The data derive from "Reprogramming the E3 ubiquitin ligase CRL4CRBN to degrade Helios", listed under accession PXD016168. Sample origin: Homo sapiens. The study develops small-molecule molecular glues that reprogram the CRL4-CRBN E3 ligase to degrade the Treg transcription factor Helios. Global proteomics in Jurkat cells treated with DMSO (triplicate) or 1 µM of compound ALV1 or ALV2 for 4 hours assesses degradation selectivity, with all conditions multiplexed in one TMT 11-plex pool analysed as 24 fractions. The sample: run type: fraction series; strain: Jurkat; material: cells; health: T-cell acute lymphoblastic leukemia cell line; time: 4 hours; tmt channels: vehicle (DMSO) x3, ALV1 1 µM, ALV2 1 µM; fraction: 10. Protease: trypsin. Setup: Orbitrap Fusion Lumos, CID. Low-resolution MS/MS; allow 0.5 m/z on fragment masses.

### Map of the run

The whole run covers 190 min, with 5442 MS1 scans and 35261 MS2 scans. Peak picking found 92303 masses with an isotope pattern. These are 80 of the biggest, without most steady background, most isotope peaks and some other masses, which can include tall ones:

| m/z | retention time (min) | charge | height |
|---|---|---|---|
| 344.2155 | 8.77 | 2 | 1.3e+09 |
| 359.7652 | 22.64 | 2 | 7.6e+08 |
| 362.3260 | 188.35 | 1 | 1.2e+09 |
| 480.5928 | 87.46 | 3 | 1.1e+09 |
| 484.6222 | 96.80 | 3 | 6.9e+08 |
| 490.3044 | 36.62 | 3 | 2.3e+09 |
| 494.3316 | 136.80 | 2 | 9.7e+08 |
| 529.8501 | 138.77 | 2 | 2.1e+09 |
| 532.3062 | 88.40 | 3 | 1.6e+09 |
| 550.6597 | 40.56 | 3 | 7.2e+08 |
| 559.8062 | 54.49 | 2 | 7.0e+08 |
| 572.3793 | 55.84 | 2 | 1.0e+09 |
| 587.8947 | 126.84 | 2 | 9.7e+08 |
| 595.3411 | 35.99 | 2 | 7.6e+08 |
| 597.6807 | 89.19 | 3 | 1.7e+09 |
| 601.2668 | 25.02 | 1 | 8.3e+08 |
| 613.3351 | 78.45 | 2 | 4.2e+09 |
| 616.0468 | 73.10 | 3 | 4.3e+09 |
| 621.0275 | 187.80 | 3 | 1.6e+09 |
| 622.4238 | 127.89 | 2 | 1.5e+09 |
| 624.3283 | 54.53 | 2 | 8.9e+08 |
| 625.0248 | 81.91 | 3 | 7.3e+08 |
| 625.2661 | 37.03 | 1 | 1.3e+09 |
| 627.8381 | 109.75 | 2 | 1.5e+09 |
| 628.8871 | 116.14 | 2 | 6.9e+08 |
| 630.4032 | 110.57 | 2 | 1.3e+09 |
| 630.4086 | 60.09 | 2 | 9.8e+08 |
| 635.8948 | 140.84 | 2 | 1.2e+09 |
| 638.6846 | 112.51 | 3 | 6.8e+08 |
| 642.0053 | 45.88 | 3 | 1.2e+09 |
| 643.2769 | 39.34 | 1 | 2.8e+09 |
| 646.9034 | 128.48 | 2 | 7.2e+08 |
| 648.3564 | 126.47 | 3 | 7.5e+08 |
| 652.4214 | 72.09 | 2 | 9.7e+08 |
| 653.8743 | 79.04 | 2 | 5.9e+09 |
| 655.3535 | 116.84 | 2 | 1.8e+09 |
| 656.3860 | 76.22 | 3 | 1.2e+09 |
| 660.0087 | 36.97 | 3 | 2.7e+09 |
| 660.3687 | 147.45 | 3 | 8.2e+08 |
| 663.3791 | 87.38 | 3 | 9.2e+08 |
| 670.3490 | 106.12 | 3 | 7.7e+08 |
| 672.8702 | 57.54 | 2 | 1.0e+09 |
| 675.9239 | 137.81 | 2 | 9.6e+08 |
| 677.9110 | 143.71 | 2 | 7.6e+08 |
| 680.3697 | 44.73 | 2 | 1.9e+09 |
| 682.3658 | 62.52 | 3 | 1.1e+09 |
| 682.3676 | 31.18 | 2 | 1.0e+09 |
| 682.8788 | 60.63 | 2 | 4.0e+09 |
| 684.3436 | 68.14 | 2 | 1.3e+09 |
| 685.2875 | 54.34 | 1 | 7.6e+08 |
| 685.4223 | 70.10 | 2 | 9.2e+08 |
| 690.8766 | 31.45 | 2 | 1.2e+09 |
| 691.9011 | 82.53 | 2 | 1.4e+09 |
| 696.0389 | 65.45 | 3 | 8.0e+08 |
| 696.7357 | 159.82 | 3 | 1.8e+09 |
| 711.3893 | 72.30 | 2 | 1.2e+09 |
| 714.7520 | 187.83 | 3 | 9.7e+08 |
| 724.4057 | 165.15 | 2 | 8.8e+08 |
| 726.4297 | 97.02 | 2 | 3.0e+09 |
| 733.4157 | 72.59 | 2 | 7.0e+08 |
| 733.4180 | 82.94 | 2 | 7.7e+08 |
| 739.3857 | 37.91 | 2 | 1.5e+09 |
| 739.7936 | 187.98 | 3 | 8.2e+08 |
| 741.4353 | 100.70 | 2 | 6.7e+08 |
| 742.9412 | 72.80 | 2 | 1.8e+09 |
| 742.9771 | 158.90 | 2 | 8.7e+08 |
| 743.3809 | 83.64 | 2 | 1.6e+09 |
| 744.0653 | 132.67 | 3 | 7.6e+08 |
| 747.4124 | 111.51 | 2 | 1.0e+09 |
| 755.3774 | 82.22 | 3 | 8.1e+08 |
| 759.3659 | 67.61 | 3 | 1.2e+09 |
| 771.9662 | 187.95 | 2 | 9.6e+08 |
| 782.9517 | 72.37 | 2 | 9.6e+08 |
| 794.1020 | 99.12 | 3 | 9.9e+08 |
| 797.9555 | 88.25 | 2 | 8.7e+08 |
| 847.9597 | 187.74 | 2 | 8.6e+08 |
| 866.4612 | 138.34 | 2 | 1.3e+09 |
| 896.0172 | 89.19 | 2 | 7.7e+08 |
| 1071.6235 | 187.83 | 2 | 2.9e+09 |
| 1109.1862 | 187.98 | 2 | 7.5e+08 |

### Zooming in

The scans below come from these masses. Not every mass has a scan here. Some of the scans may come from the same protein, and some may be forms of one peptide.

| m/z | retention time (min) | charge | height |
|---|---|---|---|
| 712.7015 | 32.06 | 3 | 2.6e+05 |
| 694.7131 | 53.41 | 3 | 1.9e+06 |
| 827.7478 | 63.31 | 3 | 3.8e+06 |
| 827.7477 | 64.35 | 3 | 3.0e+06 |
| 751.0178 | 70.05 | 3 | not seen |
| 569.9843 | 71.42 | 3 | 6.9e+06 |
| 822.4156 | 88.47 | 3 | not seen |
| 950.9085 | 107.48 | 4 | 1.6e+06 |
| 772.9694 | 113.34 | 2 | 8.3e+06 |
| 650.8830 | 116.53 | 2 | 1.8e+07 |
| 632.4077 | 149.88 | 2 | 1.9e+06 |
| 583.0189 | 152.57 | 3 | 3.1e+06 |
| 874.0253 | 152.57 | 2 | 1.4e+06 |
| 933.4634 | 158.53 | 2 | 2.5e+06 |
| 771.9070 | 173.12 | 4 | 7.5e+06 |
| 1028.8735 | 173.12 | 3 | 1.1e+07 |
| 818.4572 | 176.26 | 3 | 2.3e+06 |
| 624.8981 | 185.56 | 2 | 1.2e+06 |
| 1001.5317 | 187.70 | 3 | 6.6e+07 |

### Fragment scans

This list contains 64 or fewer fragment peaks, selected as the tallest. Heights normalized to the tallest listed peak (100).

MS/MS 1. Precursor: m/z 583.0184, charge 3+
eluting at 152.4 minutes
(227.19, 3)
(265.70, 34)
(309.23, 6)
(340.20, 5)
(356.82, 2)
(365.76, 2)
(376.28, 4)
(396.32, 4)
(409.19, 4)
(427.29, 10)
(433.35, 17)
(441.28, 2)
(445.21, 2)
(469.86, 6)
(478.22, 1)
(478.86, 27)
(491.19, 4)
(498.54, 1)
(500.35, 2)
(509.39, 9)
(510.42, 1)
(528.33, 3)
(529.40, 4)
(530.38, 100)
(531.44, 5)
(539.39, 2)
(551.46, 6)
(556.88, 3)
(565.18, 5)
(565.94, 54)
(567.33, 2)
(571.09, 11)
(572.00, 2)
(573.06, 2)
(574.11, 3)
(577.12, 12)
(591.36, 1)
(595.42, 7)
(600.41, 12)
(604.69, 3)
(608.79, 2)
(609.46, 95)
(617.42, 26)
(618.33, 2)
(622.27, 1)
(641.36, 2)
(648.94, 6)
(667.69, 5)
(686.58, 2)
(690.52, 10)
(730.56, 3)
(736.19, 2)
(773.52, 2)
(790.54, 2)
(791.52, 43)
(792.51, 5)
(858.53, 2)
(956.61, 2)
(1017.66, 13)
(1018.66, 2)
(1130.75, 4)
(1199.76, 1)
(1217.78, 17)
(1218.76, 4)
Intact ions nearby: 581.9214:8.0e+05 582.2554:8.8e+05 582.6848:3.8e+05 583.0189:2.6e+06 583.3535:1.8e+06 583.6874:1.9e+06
Putative IDs: {"[TMT6plex]-TFVLTPELSPGK[TMT6plex]": "secure"}
What each peak is:
| m/z | ion |
|---|---|
| 376.28 | y1 |
| 433.35 | y2 |
| 530.38 | y3 |
| 265.70 | y3++ |
| 617.42 | y4 |
| 309.23 | y4++ |
| 730.56 | y5 |
| 956.61 | y7 |
| 478.86 | y7++ |
| 529.40 | y8++ |
| 690.52 | b4 |
| 791.52 | b5 |
| 1017.66 | b7 |
| 509.39 | b7++ |
| 1130.75 | b8 |
| 565.94 | b8++ |
| 1217.78 | b9 |
| 609.46 | b9++ |
| 469.86 | y7-H2O++ |
| 773.52 | b5-H2O |
| 500.35 | b7-H2O++ |
| 556.88 | b8-H2O++ |
| 648.94 | b10-H2O++ |
| 600.41 | y4-NH3 or b9-H2O++ |
| 531.44 | y3 isotope |
| 618.33 | y4 isotope |
| 792.51 | b5 isotope |
| 1018.66 | b7 isotope |
| 1218.76 | b9 isotope |

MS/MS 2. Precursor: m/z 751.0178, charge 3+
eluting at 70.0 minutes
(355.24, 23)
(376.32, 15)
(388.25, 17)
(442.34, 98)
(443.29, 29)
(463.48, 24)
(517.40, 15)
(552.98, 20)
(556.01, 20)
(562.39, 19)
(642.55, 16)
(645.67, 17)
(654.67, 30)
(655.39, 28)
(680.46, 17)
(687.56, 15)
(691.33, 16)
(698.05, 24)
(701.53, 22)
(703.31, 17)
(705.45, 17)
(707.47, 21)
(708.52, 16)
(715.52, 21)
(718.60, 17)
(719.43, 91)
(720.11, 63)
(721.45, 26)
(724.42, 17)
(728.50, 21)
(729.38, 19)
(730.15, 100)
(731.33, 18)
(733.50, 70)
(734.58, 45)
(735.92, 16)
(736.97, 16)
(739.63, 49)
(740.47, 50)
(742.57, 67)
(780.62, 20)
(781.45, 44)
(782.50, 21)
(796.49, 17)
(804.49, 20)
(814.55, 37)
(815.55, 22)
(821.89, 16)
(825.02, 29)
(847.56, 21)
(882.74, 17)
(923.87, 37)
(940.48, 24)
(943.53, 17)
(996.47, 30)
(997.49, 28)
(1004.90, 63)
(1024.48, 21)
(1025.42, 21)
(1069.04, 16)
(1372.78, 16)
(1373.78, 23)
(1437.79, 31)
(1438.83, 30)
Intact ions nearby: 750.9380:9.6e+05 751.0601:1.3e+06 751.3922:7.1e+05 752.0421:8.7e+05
Putative IDs: no reliable match

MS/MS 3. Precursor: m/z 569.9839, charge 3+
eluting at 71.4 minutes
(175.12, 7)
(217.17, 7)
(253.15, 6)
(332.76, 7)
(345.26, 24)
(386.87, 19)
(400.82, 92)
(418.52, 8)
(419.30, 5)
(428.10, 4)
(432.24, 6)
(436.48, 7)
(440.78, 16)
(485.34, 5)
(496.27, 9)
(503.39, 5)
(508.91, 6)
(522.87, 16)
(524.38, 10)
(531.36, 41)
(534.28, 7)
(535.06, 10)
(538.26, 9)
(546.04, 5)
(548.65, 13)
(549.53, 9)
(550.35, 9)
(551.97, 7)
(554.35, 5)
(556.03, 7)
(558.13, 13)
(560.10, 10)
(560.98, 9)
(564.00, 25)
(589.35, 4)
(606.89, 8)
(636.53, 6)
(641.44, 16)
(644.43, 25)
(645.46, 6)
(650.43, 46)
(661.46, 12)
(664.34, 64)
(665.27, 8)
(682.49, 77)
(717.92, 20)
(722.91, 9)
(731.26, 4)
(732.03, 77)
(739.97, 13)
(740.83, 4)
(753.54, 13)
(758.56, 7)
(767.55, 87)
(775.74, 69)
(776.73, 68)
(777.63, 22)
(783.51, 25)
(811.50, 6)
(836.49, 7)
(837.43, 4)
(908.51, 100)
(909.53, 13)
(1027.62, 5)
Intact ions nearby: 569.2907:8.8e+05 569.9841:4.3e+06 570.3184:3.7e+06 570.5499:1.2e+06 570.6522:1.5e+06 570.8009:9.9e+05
Putative IDs: {"[TMT6plex]-DSVLRPFPASYAR": "secure"}
What each peak is:
| m/z | ion |
|---|---|
| 175.12 | y1 |
| 496.27 | y4 |
| 664.34 | y6 |
| 332.76 | y6++ |
| 811.50 | y7 |
| 908.51 | y8 |
| 589.35 | y10++ |
| 682.49 | y12++ |
| 345.26 | b1 |
| 432.24 | b2 |
| 531.36 | b3 |
| 644.43 | b4 |
| 400.82 | b5++ |
| 522.87 | b7++ |
| 606.89 | b9++ |
| 650.43 | b10++ |
| 732.03 | b11++ |
| 767.55 | b12++ |
| 550.35 | y5-NH3 |
| 783.51 | b5-NH3 |
| 1027.62 | b7-NH3 |
| 641.44 | b10-H2O++ |
| 722.91 | b11-H2O++ |
| 758.56 | b12-H2O++ |
| 503.39 | a3 |
| 564.00 | precursor-H2O+++ |
| 645.46 | b4 isotope |
| 665.27 | y6 isotope |
| 909.53 | y8 isotope |

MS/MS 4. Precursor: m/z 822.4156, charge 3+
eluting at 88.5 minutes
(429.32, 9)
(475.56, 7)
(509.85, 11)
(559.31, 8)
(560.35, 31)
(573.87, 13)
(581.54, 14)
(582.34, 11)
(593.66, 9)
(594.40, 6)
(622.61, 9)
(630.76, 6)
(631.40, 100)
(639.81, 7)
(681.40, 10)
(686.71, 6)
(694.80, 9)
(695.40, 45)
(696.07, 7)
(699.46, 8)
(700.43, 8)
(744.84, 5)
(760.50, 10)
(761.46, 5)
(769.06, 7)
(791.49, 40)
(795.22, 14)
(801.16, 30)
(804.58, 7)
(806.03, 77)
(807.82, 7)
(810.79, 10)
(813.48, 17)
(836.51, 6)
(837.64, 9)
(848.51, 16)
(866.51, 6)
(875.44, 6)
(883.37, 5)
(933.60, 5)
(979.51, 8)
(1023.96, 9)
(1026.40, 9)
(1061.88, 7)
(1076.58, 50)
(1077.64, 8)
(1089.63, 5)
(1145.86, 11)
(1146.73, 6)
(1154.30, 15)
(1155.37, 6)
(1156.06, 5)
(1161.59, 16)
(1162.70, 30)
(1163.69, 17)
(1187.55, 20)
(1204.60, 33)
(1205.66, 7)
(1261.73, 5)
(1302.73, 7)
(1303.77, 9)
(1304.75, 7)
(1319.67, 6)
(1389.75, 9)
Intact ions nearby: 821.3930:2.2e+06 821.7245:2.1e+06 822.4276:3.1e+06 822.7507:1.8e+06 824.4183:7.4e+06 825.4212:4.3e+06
Putative IDs: {"[TMT6plex]-K[TMT6plex]NTSEQDQPMGGWEMIR": "secure"}
What each peak is:
| m/z | ion |
|---|---|
| 791.49 | y6 |
| 848.51 | y7 |
| 979.51 | y8 |
| 1076.58 | y9 |
| 1204.60 | y10 |
| 1319.67 | y11 |
| 509.85 | b5++ |
| 573.87 | b6++ |
| 1261.73 | b7 |
| 631.40 | b7++ |
| 1389.75 | b8 |
| 695.40 | b8++ |
| 866.51 | b12++ |
| 1023.96 | b14++ |
| 1089.63 | b15++ |
| 1187.55 | y10-NH3 |
| 1077.64 | y9 isotope |
| 1205.66 | y10 isotope |

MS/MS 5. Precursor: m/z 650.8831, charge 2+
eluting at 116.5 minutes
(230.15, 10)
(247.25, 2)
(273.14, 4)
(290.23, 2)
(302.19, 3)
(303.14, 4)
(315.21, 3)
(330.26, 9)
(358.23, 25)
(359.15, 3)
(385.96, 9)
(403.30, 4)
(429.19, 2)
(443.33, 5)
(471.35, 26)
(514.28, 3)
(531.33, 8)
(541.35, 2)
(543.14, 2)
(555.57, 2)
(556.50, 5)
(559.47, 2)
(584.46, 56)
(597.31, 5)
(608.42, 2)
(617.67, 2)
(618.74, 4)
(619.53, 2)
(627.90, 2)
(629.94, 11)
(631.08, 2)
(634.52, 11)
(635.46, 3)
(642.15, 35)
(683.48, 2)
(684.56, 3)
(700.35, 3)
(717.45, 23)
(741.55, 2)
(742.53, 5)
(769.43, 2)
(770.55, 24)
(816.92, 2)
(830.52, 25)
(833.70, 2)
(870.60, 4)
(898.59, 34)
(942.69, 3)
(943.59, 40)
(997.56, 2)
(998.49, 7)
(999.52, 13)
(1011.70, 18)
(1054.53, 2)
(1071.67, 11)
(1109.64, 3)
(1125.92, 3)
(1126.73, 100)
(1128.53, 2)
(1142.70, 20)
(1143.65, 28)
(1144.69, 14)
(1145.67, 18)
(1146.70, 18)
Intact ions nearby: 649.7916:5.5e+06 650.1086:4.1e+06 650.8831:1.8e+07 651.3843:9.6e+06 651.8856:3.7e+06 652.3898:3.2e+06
Putative IDs: {"[TMT6plex]-QLLWQIDR": "secure"}
What each peak is:
| m/z | ion |
|---|---|
| 290.23 | y2 |
| 403.30 | y3 |
| 531.33 | y4 |
| 717.45 | y5 |
| 830.52 | y6 |
| 943.59 | y7 |
| 358.23 | b1 |
| 471.35 | b2 |
| 584.46 | b3 |
| 770.55 | b4 |
| 898.59 | b5 |
| 1011.70 | b6 |
| 1126.73 | b7 |
| 273.14 | y2-NH3 |
| 514.28 | y4-NH3 |
| 700.35 | y5-NH3 |
| 1109.64 | b7-NH3 |
| 330.26 | a1 |
| 443.33 | a2 |
| 556.50 | a3 |
| 742.53 | a4 |
| 870.60 | a5 |
| 642.15 | precursor-H2O++ |
| 359.15 | b1 isotope |

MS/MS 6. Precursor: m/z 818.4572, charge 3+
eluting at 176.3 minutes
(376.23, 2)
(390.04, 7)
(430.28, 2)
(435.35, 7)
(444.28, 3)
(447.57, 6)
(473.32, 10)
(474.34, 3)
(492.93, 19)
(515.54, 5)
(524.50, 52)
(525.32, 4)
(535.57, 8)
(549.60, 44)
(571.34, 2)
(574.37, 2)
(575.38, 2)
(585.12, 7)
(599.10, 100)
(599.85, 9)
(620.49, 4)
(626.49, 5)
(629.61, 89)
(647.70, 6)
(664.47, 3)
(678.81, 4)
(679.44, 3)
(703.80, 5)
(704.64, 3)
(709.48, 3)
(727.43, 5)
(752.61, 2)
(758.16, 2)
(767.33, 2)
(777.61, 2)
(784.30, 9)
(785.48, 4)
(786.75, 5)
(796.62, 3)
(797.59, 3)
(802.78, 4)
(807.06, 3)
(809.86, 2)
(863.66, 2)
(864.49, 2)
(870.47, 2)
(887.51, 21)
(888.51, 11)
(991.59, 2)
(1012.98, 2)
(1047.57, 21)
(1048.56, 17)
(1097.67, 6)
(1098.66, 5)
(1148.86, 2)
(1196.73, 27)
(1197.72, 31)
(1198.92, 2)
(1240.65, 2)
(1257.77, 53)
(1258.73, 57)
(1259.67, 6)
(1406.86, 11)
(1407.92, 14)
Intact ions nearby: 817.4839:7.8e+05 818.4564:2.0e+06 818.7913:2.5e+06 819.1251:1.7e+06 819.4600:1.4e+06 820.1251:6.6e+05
Putative IDs: {"[TMT6plex]-SLPVTC[Carbamidomethyl]PLVPIPSC[Carbamidomethyl]ETPK[TMT6plex]": "secure"}
What each peak is:
| m/z | ion |
|---|---|
| 376.23 | y1 |
| 473.32 | y2 |
| 574.37 | y3 |
| 1047.57 | y7 |
| 524.50 | y7++ |
| 1257.77 | y9 |
| 629.61 | y9++ |
| 678.81 | y10++ |
| 784.30 | y12++ |
| 430.28 | b2 |
| 626.49 | b4 |
| 727.43 | b5 |
| 887.51 | b6 |
| 492.93 | b7++ |
| 1097.67 | b8 |
| 549.60 | b8++ |
| 1196.73 | b9 |
| 599.10 | b9++ |
| 1406.86 | b11 |
| 1240.65 | y9-NH3 |
| 709.48 | b5-H2O |
| 474.34 | y2 isotope |
| 888.51 | b6 isotope |
| 1048.56 | y7 isotope |
| 1098.66 | b8 isotope |

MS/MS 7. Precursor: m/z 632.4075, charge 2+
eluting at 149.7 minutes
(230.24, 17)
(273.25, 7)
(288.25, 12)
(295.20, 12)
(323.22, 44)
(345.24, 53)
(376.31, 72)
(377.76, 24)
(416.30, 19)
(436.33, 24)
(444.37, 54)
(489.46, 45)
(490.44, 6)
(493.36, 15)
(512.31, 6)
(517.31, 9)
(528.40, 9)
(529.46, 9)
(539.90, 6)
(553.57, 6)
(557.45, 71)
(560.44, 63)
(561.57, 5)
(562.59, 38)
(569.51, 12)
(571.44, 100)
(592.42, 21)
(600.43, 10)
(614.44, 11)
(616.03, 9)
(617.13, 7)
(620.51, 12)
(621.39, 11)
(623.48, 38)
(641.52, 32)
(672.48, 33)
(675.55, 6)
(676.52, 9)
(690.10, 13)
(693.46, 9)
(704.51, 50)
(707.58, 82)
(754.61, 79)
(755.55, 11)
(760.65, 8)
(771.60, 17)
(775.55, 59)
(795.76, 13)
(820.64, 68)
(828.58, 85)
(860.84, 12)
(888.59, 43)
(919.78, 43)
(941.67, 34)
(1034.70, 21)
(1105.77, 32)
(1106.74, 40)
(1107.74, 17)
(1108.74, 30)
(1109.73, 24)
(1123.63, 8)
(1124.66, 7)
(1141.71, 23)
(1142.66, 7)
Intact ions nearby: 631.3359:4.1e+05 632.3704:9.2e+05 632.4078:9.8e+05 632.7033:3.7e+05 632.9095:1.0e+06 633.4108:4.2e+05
Putative IDs: {"[TMT6plex]-DVLFAIK[TMT6plex]": "secure"}
What each peak is:
| m/z | ion |
|---|---|
| 376.31 | y1 |
| 489.46 | y2 |
| 560.44 | y3 |
| 707.58 | y4 |
| 820.64 | y5 |
| 919.78 | y6 |
| 345.24 | b1 |
| 444.37 | b2 |
| 557.45 | b3 |
| 704.51 | b4 |
| 775.55 | b5 |
| 888.59 | b6 |
| 416.30 | a2 |
| 676.52 | a4 |
| 623.48 | precursor-H2O++ |
| 490.44 | y2 isotope |
| 561.57 | y3 isotope |

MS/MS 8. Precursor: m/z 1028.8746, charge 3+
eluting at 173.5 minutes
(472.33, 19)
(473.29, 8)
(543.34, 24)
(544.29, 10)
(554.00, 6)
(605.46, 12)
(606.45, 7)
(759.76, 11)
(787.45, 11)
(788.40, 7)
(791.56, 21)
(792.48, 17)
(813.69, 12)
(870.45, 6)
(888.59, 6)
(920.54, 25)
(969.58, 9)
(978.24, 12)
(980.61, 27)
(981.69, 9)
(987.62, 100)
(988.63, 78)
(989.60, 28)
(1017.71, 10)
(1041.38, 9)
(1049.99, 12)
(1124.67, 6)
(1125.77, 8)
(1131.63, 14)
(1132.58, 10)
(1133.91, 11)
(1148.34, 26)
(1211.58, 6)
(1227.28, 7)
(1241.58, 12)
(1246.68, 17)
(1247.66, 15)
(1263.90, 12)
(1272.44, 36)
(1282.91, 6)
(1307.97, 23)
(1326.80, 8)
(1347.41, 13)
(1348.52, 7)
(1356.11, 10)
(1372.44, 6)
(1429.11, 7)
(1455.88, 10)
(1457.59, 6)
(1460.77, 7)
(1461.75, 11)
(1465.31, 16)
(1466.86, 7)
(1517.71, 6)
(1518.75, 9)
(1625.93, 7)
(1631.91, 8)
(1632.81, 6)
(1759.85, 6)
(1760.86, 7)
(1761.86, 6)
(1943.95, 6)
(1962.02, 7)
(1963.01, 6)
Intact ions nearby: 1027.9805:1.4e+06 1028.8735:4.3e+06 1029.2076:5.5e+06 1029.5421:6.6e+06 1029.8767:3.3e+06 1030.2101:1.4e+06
Putative IDs: {"[TMT6plex]-LEAPFTQDDTLGLENSHPVWTQK[TMT6plex]": "secure"}
What each peak is:
| m/z | ion |
|---|---|
| 605.46 | y3 |
| 791.56 | y4 |
| 987.62 | y6 |
| 1124.67 | y7 |
| 1211.58 | y8 |
| 472.33 | b2 |
| 543.34 | b3 |
| 787.45 | b5 |
| 888.59 | b6 |
| 1131.63 | b8 |
| 1246.68 | b9 |
| 1460.77 | b11 |
| 1517.71 | b12 |
| 759.76 | b12++ |
| 1759.85 | b14 |
| 1049.99 | b17++ |
| 969.58 | y6-H2O |
| 870.45 | b6-H2O |
| 1943.95 | b16-NH3 |
| 544.29 | b3 isotope |
| 788.40 | b5 isotope |
| 988.63 | y6 isotope |
| 1132.58 | b8 isotope |
| 1247.66 | b9 isotope |
| 1760.86 | b14 isotope |

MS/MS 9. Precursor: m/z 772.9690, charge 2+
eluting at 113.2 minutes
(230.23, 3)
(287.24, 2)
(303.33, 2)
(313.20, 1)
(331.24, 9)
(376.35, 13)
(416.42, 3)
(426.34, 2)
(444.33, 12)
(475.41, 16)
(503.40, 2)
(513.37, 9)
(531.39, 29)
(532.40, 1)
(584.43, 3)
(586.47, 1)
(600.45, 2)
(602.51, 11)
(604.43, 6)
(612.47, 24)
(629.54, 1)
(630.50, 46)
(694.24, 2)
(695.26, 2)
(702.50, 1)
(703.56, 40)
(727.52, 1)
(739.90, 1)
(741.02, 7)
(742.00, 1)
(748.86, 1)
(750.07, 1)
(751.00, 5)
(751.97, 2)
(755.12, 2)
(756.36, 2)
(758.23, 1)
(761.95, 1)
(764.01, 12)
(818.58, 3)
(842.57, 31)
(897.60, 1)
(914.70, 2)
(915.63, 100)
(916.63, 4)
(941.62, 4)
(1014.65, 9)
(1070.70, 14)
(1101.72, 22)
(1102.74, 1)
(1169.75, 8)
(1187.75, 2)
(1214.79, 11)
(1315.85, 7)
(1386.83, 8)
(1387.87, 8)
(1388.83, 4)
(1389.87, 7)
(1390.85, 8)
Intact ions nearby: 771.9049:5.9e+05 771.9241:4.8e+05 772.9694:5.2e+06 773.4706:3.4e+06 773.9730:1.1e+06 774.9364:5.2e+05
Putative IDs: {"[TMT6plex]-TISVPDVEVK[TMT6plex]": "secure"}
What each peak is:
| m/z | ion |
|---|---|
| 376.35 | y1 |
| 475.41 | y2 |
| 604.43 | y3 |
| 703.56 | y4 |
| 818.58 | y5 |
| 915.63 | y6 |
| 1014.65 | y7 |
| 1101.72 | y8 |
| 1214.79 | y9 |
| 331.24 | b1 |
| 444.33 | b2 |
| 531.39 | b3 |
| 630.50 | b4 |
| 727.52 | b5 |
| 842.57 | b6 |
| 941.62 | b7 |
| 1070.70 | b8 |
| 1169.75 | b9 |
| 897.60 | y6-H2O |
| 426.34 | b2-H2O |
| 513.37 | b3-H2O |
| 612.47 | b4-H2O |
| 303.33 | a1 |
| 416.42 | a2 |
| 503.40 | a3 |
| 602.51 | a4 |
| 764.01 | precursor-H2O++ |
| 532.40 | b3 isotope |
| 916.63 | y6 isotope |
| 1102.74 | y8 isotope |

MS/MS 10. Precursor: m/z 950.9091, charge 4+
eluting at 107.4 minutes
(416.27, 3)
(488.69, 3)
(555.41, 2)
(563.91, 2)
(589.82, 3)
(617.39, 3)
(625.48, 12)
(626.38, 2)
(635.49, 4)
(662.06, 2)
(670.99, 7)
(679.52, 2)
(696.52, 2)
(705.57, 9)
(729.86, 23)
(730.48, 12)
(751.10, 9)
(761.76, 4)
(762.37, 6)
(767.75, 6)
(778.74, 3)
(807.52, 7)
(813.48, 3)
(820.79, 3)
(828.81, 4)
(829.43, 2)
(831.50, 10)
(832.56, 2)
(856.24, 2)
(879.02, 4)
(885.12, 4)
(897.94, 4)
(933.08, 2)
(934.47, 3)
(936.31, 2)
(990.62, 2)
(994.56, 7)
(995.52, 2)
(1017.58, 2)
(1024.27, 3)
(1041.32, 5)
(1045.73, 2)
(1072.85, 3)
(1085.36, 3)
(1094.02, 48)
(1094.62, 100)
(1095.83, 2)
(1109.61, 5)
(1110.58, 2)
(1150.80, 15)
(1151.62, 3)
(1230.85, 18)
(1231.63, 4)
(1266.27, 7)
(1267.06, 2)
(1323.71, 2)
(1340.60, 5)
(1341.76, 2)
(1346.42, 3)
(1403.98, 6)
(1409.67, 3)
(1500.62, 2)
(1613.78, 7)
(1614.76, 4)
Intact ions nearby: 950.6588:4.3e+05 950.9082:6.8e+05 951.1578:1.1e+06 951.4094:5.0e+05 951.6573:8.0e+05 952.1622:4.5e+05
Putative IDs: {"[TMT6plex]-QSGDLTYDC[Carbamidomethyl]AC[Carbamidomethyl]LPGFEGQNC[Carbamidomethyl]EVNVDDC[Carbamidomethyl]PGHR with an M+1 precursor": "probable"}
What each peak is:
| m/z | ion |
|---|---|
| 879.02 | y15++ |
| 1045.73 | y18++ |
| 1094.02 | y19++ |
| 1150.80 | y20++ |
| 1230.85 | y21++ |
| 1266.27 | y22++ |
| 617.39 | b4 |
| 730.48 | b5 |
| 831.50 | b6 |
| 994.56 | b7 |
| 1109.61 | b8 |
| 1340.60 | b10 |
| 1500.62 | b11 |
| 751.10 | b11++ |
| 1613.78 | b12 |
| 934.47 | y16-H2O++ |
| 813.48 | b6-H2O |
| 832.56 | b6 isotope |
| 995.52 | b7 isotope |
| 1110.58 | b8 isotope |
| 1341.76 | b10 isotope |
| 1614.76 | b12 isotope |

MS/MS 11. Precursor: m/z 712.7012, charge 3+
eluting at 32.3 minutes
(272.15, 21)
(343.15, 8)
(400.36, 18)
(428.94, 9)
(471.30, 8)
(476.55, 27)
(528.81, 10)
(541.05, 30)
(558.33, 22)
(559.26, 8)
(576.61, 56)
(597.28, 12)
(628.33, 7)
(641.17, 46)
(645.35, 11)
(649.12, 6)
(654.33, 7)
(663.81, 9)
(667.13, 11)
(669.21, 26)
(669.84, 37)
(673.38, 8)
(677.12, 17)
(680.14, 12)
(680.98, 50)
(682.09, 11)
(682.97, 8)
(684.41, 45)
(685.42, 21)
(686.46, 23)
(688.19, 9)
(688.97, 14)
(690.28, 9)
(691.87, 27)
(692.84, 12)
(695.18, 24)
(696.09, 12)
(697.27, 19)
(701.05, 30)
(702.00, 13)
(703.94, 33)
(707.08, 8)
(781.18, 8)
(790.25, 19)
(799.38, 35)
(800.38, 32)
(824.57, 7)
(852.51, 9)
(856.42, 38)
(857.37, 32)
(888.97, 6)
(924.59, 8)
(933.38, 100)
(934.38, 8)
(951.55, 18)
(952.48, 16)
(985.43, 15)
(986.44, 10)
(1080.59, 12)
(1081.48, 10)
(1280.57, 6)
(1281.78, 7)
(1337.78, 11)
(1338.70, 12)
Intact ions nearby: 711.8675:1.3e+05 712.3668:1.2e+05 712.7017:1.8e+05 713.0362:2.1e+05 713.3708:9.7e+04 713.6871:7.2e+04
Putative IDs: {"[TMT6plex]-PSQAAPAVEAEGPGSSQAPR": "secure"}
What each peak is:
| m/z | ion |
|---|---|
| 272.15 | y2 |
| 343.15 | y3 |
| 471.30 | y4 |
| 558.33 | y5 |
| 645.35 | y6 |
| 799.38 | y8 |
| 400.36 | y8++ |
| 856.42 | y9 |
| 428.94 | y9++ |
| 985.43 | y10 |
| 528.81 | y11++ |
| 684.41 | b5 |
| 852.51 | b7 |
| 951.55 | b8 |
| 1080.59 | b9 |
| 576.61 | b10++ |
| 1280.57 | b11 |
| 641.17 | b11++ |
| 1337.78 | b12 |
| 669.84 | b12++ |
| 933.38 | b18++ |
| 628.33 | y6-NH3 |
| 707.08 | precursor-H2O+++ |
| 559.26 | y5 isotope |
| 685.42 | b5 isotope |
| 986.44 | y10 isotope |
| 1081.48 | b9 isotope |

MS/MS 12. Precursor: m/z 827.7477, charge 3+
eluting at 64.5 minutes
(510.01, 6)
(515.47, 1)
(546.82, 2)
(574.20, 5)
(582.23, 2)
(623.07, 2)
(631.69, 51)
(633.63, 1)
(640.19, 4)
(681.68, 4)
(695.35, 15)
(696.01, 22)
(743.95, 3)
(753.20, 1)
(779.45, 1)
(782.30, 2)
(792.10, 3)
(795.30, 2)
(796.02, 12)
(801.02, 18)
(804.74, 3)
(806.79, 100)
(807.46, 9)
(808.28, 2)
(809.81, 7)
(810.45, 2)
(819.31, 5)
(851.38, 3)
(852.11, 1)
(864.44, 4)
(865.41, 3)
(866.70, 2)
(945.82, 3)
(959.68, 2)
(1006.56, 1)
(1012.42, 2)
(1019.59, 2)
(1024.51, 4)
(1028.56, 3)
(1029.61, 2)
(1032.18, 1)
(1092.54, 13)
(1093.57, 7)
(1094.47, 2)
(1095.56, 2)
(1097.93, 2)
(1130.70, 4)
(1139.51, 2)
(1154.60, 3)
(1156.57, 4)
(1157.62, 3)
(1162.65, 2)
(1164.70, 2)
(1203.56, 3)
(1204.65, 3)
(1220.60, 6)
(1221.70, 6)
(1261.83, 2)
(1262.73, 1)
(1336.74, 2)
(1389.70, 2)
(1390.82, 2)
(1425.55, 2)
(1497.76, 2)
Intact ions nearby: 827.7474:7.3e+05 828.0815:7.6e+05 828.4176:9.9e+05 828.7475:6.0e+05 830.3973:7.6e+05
Compared with scan 4, this peptide measures about 16.00 Da heavier. Shared peaks include that scan's b5++, b7++, b8, b8++ and b12++. Shifted by that mass: that scan's y6 to 807.46, y7 to 864.44, y9 to 1092.54, y10 to 1220.60.
Putative IDs: {"[TMT6plex]-K[TMT6plex]NTSEQDQPMGGWEM[Oxidation]IR": "secure"}
What each peak is:
| m/z | ion |
|---|---|
| 807.46 | y6 |
| 864.44 | y7 |
| 1092.54 | y9 |
| 1220.60 | y10 |
| 510.01 | b5++ |
| 631.69 | b7++ |
| 1389.70 | b8 |
| 695.35 | b8++ |
| 743.95 | b9++ |
| 866.70 | b12++ |
| 808.28 | y6 isotope |
| 865.41 | y7 isotope |
| 1093.57 | y9 isotope |
| 1221.70 | y10 isotope |
| 1390.82 | b8 isotope |

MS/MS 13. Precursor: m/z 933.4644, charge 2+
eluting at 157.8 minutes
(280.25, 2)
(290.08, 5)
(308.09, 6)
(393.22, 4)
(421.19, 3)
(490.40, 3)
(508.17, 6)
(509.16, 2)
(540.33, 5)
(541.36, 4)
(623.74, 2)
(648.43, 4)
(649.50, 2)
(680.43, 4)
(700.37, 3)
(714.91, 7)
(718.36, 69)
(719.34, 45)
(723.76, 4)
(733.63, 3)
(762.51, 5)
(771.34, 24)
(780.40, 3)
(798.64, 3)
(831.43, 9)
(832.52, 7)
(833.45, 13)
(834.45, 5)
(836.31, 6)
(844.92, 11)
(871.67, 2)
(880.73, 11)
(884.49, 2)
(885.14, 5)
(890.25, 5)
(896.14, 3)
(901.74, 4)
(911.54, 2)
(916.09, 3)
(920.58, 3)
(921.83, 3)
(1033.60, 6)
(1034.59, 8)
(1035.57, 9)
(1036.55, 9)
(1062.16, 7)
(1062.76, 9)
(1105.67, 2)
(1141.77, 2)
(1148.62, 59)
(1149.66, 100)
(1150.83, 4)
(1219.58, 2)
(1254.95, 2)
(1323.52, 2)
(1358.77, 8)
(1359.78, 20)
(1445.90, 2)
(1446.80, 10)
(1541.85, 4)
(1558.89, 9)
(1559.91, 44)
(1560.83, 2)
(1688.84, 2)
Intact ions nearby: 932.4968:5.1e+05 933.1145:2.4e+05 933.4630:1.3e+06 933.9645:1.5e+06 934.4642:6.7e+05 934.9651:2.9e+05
Putative IDs: {"[TMT6plex]-LM[Oxidation]SANASDLPLSIEC[Carbamidomethyl]": "secure"}
What each peak is:
| m/z | ion |
|---|---|
| 308.09 | y2 |
| 421.19 | y3 |
| 508.17 | y4 |
| 718.36 | y6 |
| 831.43 | y7 |
| 1033.60 | y9 |
| 490.40 | b2 |
| 648.43 | b4 |
| 762.51 | b5 |
| 833.45 | b6 |
| 920.58 | b7 |
| 1035.57 | b8 |
| 1148.62 | b9 |
| 1358.77 | b11 |
| 1445.90 | b12 |
| 1558.89 | b13 |
| 290.08 | y2-H2O |
| 700.37 | y6-H2O |
| 1359.78 | y13-NH3 |
| 1541.85 | b13-NH3 |
| 509.16 | y4 isotope |
| 649.50 | b4 isotope |
| 834.45 | b6 isotope |

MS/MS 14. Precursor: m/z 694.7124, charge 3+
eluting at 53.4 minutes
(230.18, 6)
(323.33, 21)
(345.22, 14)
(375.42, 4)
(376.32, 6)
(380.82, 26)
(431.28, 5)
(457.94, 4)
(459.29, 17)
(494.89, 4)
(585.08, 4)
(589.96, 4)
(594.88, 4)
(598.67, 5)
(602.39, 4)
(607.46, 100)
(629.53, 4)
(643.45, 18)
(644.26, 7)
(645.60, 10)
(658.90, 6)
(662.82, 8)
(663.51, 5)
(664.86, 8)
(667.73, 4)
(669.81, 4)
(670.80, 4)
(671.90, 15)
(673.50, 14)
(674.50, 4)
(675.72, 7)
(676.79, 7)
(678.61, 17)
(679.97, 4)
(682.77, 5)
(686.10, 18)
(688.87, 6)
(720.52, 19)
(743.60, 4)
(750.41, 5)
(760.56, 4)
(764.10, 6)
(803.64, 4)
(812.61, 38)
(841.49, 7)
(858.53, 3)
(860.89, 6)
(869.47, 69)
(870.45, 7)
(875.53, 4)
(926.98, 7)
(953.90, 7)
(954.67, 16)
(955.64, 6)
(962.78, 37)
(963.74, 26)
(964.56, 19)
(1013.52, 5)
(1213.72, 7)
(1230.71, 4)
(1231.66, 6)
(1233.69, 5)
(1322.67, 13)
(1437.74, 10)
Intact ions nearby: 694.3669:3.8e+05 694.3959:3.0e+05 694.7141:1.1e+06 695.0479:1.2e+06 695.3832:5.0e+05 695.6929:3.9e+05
Putative IDs: {"[TMT6plex]-DNPSPEPQLDDIK[TMT6plex]R": "secure"}
What each peak is:
| m/z | ion |
|---|---|
| 645.60 | y3 |
| 323.33 | y3++ |
| 760.56 | y4 |
| 380.82 | y4++ |
| 875.53 | y5 |
| 494.89 | y6++ |
| 1213.72 | y8 |
| 607.46 | y8++ |
| 671.90 | y9++ |
| 720.52 | y10++ |
| 764.10 | y11++ |
| 812.61 | y12++ |
| 345.22 | b1 |
| 459.29 | b2 |
| 643.45 | b4 |
| 1322.67 | b10 |
| 1437.74 | b11 |
| 954.67 | b13++ |
| 743.60 | y4-NH3 |
| 858.53 | y5-NH3 |
| 662.82 | y9-H2O++ |
| 803.64 | y12-H2O++ |
| 431.28 | a2 |
| 841.49 | a6 |
| 869.47 | b6 or y13++ |
| 644.26 | b4 isotope |

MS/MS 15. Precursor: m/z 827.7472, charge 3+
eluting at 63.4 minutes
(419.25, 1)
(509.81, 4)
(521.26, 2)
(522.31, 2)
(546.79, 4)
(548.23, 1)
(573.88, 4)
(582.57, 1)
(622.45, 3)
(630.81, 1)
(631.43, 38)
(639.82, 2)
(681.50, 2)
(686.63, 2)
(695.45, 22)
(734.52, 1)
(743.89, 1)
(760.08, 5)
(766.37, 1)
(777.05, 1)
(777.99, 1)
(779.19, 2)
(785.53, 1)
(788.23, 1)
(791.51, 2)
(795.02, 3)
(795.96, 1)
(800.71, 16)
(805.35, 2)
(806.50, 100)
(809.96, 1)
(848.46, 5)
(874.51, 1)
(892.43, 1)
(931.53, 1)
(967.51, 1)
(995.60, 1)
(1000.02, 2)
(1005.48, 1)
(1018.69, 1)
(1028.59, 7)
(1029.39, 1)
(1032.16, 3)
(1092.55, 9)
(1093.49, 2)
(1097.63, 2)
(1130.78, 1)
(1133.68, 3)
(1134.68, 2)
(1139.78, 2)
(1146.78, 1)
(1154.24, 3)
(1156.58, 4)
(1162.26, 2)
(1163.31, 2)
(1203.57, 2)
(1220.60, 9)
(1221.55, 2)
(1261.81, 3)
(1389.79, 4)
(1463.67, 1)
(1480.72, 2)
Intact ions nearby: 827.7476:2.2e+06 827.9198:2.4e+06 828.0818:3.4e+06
Same precursor as scan 12. A modification may sit on another residue here, which would move the fragments between the two sites. Recurring here: that scan's b5++, b7++, b8, b8++, y9 and y10.
Putative IDs: {"[TMT6plex]-K[TMT6plex]NTSEQDQPM[Oxidation]GGWEMIR": "secure"}
What each peak is:
| m/z | ion |
|---|---|
| 848.46 | y7 |
| 1092.55 | y9 |
| 546.79 | y9++ |
| 1220.60 | y10 |
| 1463.67 | y12 |
| 509.81 | b5++ |
| 573.88 | b6++ |
| 1261.81 | b7 |
| 631.43 | b7++ |
| 1389.79 | b8 |
| 695.45 | b8++ |
| 1032.16 | b14++ |
| 1154.24 | b16++ |
| 1203.57 | y10-NH3 |
| 1093.49 | y9 isotope |
| 1221.55 | y10 isotope |

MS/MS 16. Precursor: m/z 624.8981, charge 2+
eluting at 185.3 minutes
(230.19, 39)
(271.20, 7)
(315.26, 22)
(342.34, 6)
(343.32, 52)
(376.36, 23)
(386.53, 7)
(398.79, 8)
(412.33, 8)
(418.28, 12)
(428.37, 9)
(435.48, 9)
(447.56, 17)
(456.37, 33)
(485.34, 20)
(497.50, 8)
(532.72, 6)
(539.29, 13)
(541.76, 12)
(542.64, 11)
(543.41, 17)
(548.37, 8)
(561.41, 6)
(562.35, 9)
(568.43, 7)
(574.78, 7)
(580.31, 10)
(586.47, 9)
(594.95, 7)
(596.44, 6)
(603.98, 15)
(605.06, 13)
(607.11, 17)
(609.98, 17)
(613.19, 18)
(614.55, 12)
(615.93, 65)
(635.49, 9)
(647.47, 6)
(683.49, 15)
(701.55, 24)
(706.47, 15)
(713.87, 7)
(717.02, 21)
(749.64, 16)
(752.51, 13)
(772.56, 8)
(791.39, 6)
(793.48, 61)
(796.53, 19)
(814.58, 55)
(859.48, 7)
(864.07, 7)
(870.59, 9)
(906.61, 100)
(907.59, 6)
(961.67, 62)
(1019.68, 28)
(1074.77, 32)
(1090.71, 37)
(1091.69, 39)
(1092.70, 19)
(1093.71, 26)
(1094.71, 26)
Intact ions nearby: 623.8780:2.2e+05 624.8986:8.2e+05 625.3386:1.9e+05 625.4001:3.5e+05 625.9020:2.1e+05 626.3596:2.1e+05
Putative IDs: {"[TMT6plex]-LISASLFLR": "secure"}
What each peak is:
| m/z | ion |
|---|---|
| 548.37 | y4 |
| 635.49 | y5 |
| 706.47 | y6 |
| 793.48 | y7 |
| 906.61 | y8 |
| 343.32 | b1 |
| 456.37 | b2 |
| 543.41 | b3 |
| 614.55 | b4 |
| 701.55 | b5 |
| 814.58 | b6 |
| 961.67 | b7 |
| 1074.77 | b8 |
| 271.20 | y2-NH3 |
| 418.28 | y3-NH3 |
| 596.44 | b4-H2O |
| 683.49 | b5-H2O |
| 796.53 | b6-H2O |
| 315.26 | a1 |
| 428.37 | a2 |
| 586.47 | a4 |
| 615.93 | precursor-H2O++ |
| 907.59 | y8 isotope |

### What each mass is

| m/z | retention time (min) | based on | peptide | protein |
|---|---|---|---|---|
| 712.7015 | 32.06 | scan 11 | [TMT6plex]-PSQAAPAVEAEGPGSSQAPR | TXLNA |
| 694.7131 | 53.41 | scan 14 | [TMT6plex]-DNPSPEPQLDDIK[TMT6plex]R | EAF1 |
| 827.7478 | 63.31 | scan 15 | [TMT6plex]-K[TMT6plex]NTSEQDQPM[Oxidation]GGWEMIR | LMNB1 |
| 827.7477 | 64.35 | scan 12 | [TMT6plex]-K[TMT6plex]NTSEQDQPMGGWEM[Oxidation]IR | LMNB1 |
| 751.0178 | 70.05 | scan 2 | unassigned | - |
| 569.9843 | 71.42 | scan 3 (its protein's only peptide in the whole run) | [TMT6plex]-DSVLRPFPASYAR | PARP16 (rests on one peptide) |
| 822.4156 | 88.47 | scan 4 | [TMT6plex]-K[TMT6plex]NTSEQDQPMGGWEMIR | LMNB1 |
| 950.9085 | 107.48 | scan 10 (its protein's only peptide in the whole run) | [TMT6plex]-QSGDLTYDC[Carbamidomethyl]AC[Carbamidomethyl]LPGFEGQNC[Carbamidomethyl]EVNVDDC[Carbamidomethyl]PGHR with an M+1 precursor | NOTCH3 (rests on one peptide) |
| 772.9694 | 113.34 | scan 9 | [TMT6plex]-TISVPDVEVK[TMT6plex] | MTBP |
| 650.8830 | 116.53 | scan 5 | [TMT6plex]-QLLWQIDR | HSPA4 |
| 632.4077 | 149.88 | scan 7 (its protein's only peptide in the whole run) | [TMT6plex]-DVLFAIK[TMT6plex] | COCH (rests on one peptide) |
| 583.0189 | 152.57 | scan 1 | [TMT6plex]-TFVLTPELSPGK[TMT6plex] | MTBP |
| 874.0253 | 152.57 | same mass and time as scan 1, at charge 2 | [TMT6plex]-TFVLTPELSPGK[TMT6plex] | MTBP |
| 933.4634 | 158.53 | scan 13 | [TMT6plex]-LM[Oxidation]SANASDLPLSIEC[Carbamidomethyl] | HSPA4 |
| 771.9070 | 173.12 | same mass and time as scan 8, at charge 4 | [TMT6plex]-LEAPFTQDDTLGLENSHPVWTQK[TMT6plex] | TACC3 |
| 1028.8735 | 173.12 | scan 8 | [TMT6plex]-LEAPFTQDDTLGLENSHPVWTQK[TMT6plex] | TACC3 |
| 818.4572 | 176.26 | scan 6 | [TMT6plex]-SLPVTC[Carbamidomethyl]PLVPIPSC[Carbamidomethyl]ETPK[TMT6plex] | MTBP |
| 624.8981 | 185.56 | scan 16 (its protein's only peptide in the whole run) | [TMT6plex]-LISASLFLR | DAB2IP (or a close relative) (rests on one peptide) |
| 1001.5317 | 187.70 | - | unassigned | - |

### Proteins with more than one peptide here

- Scans 1, 6 and 9: 3 peptides of Mdm2-binding protein (MTBP, Q96DY7). These scans cover residues 386-395, 631-642 and 784-801 of its 904 residues.
- Scans 5 and 13: 2 peptides of Heat shock 70 kDa protein 4 (HSPA4, P34932). These scans cover residues 276-290 and 584-591 of its 840 residues.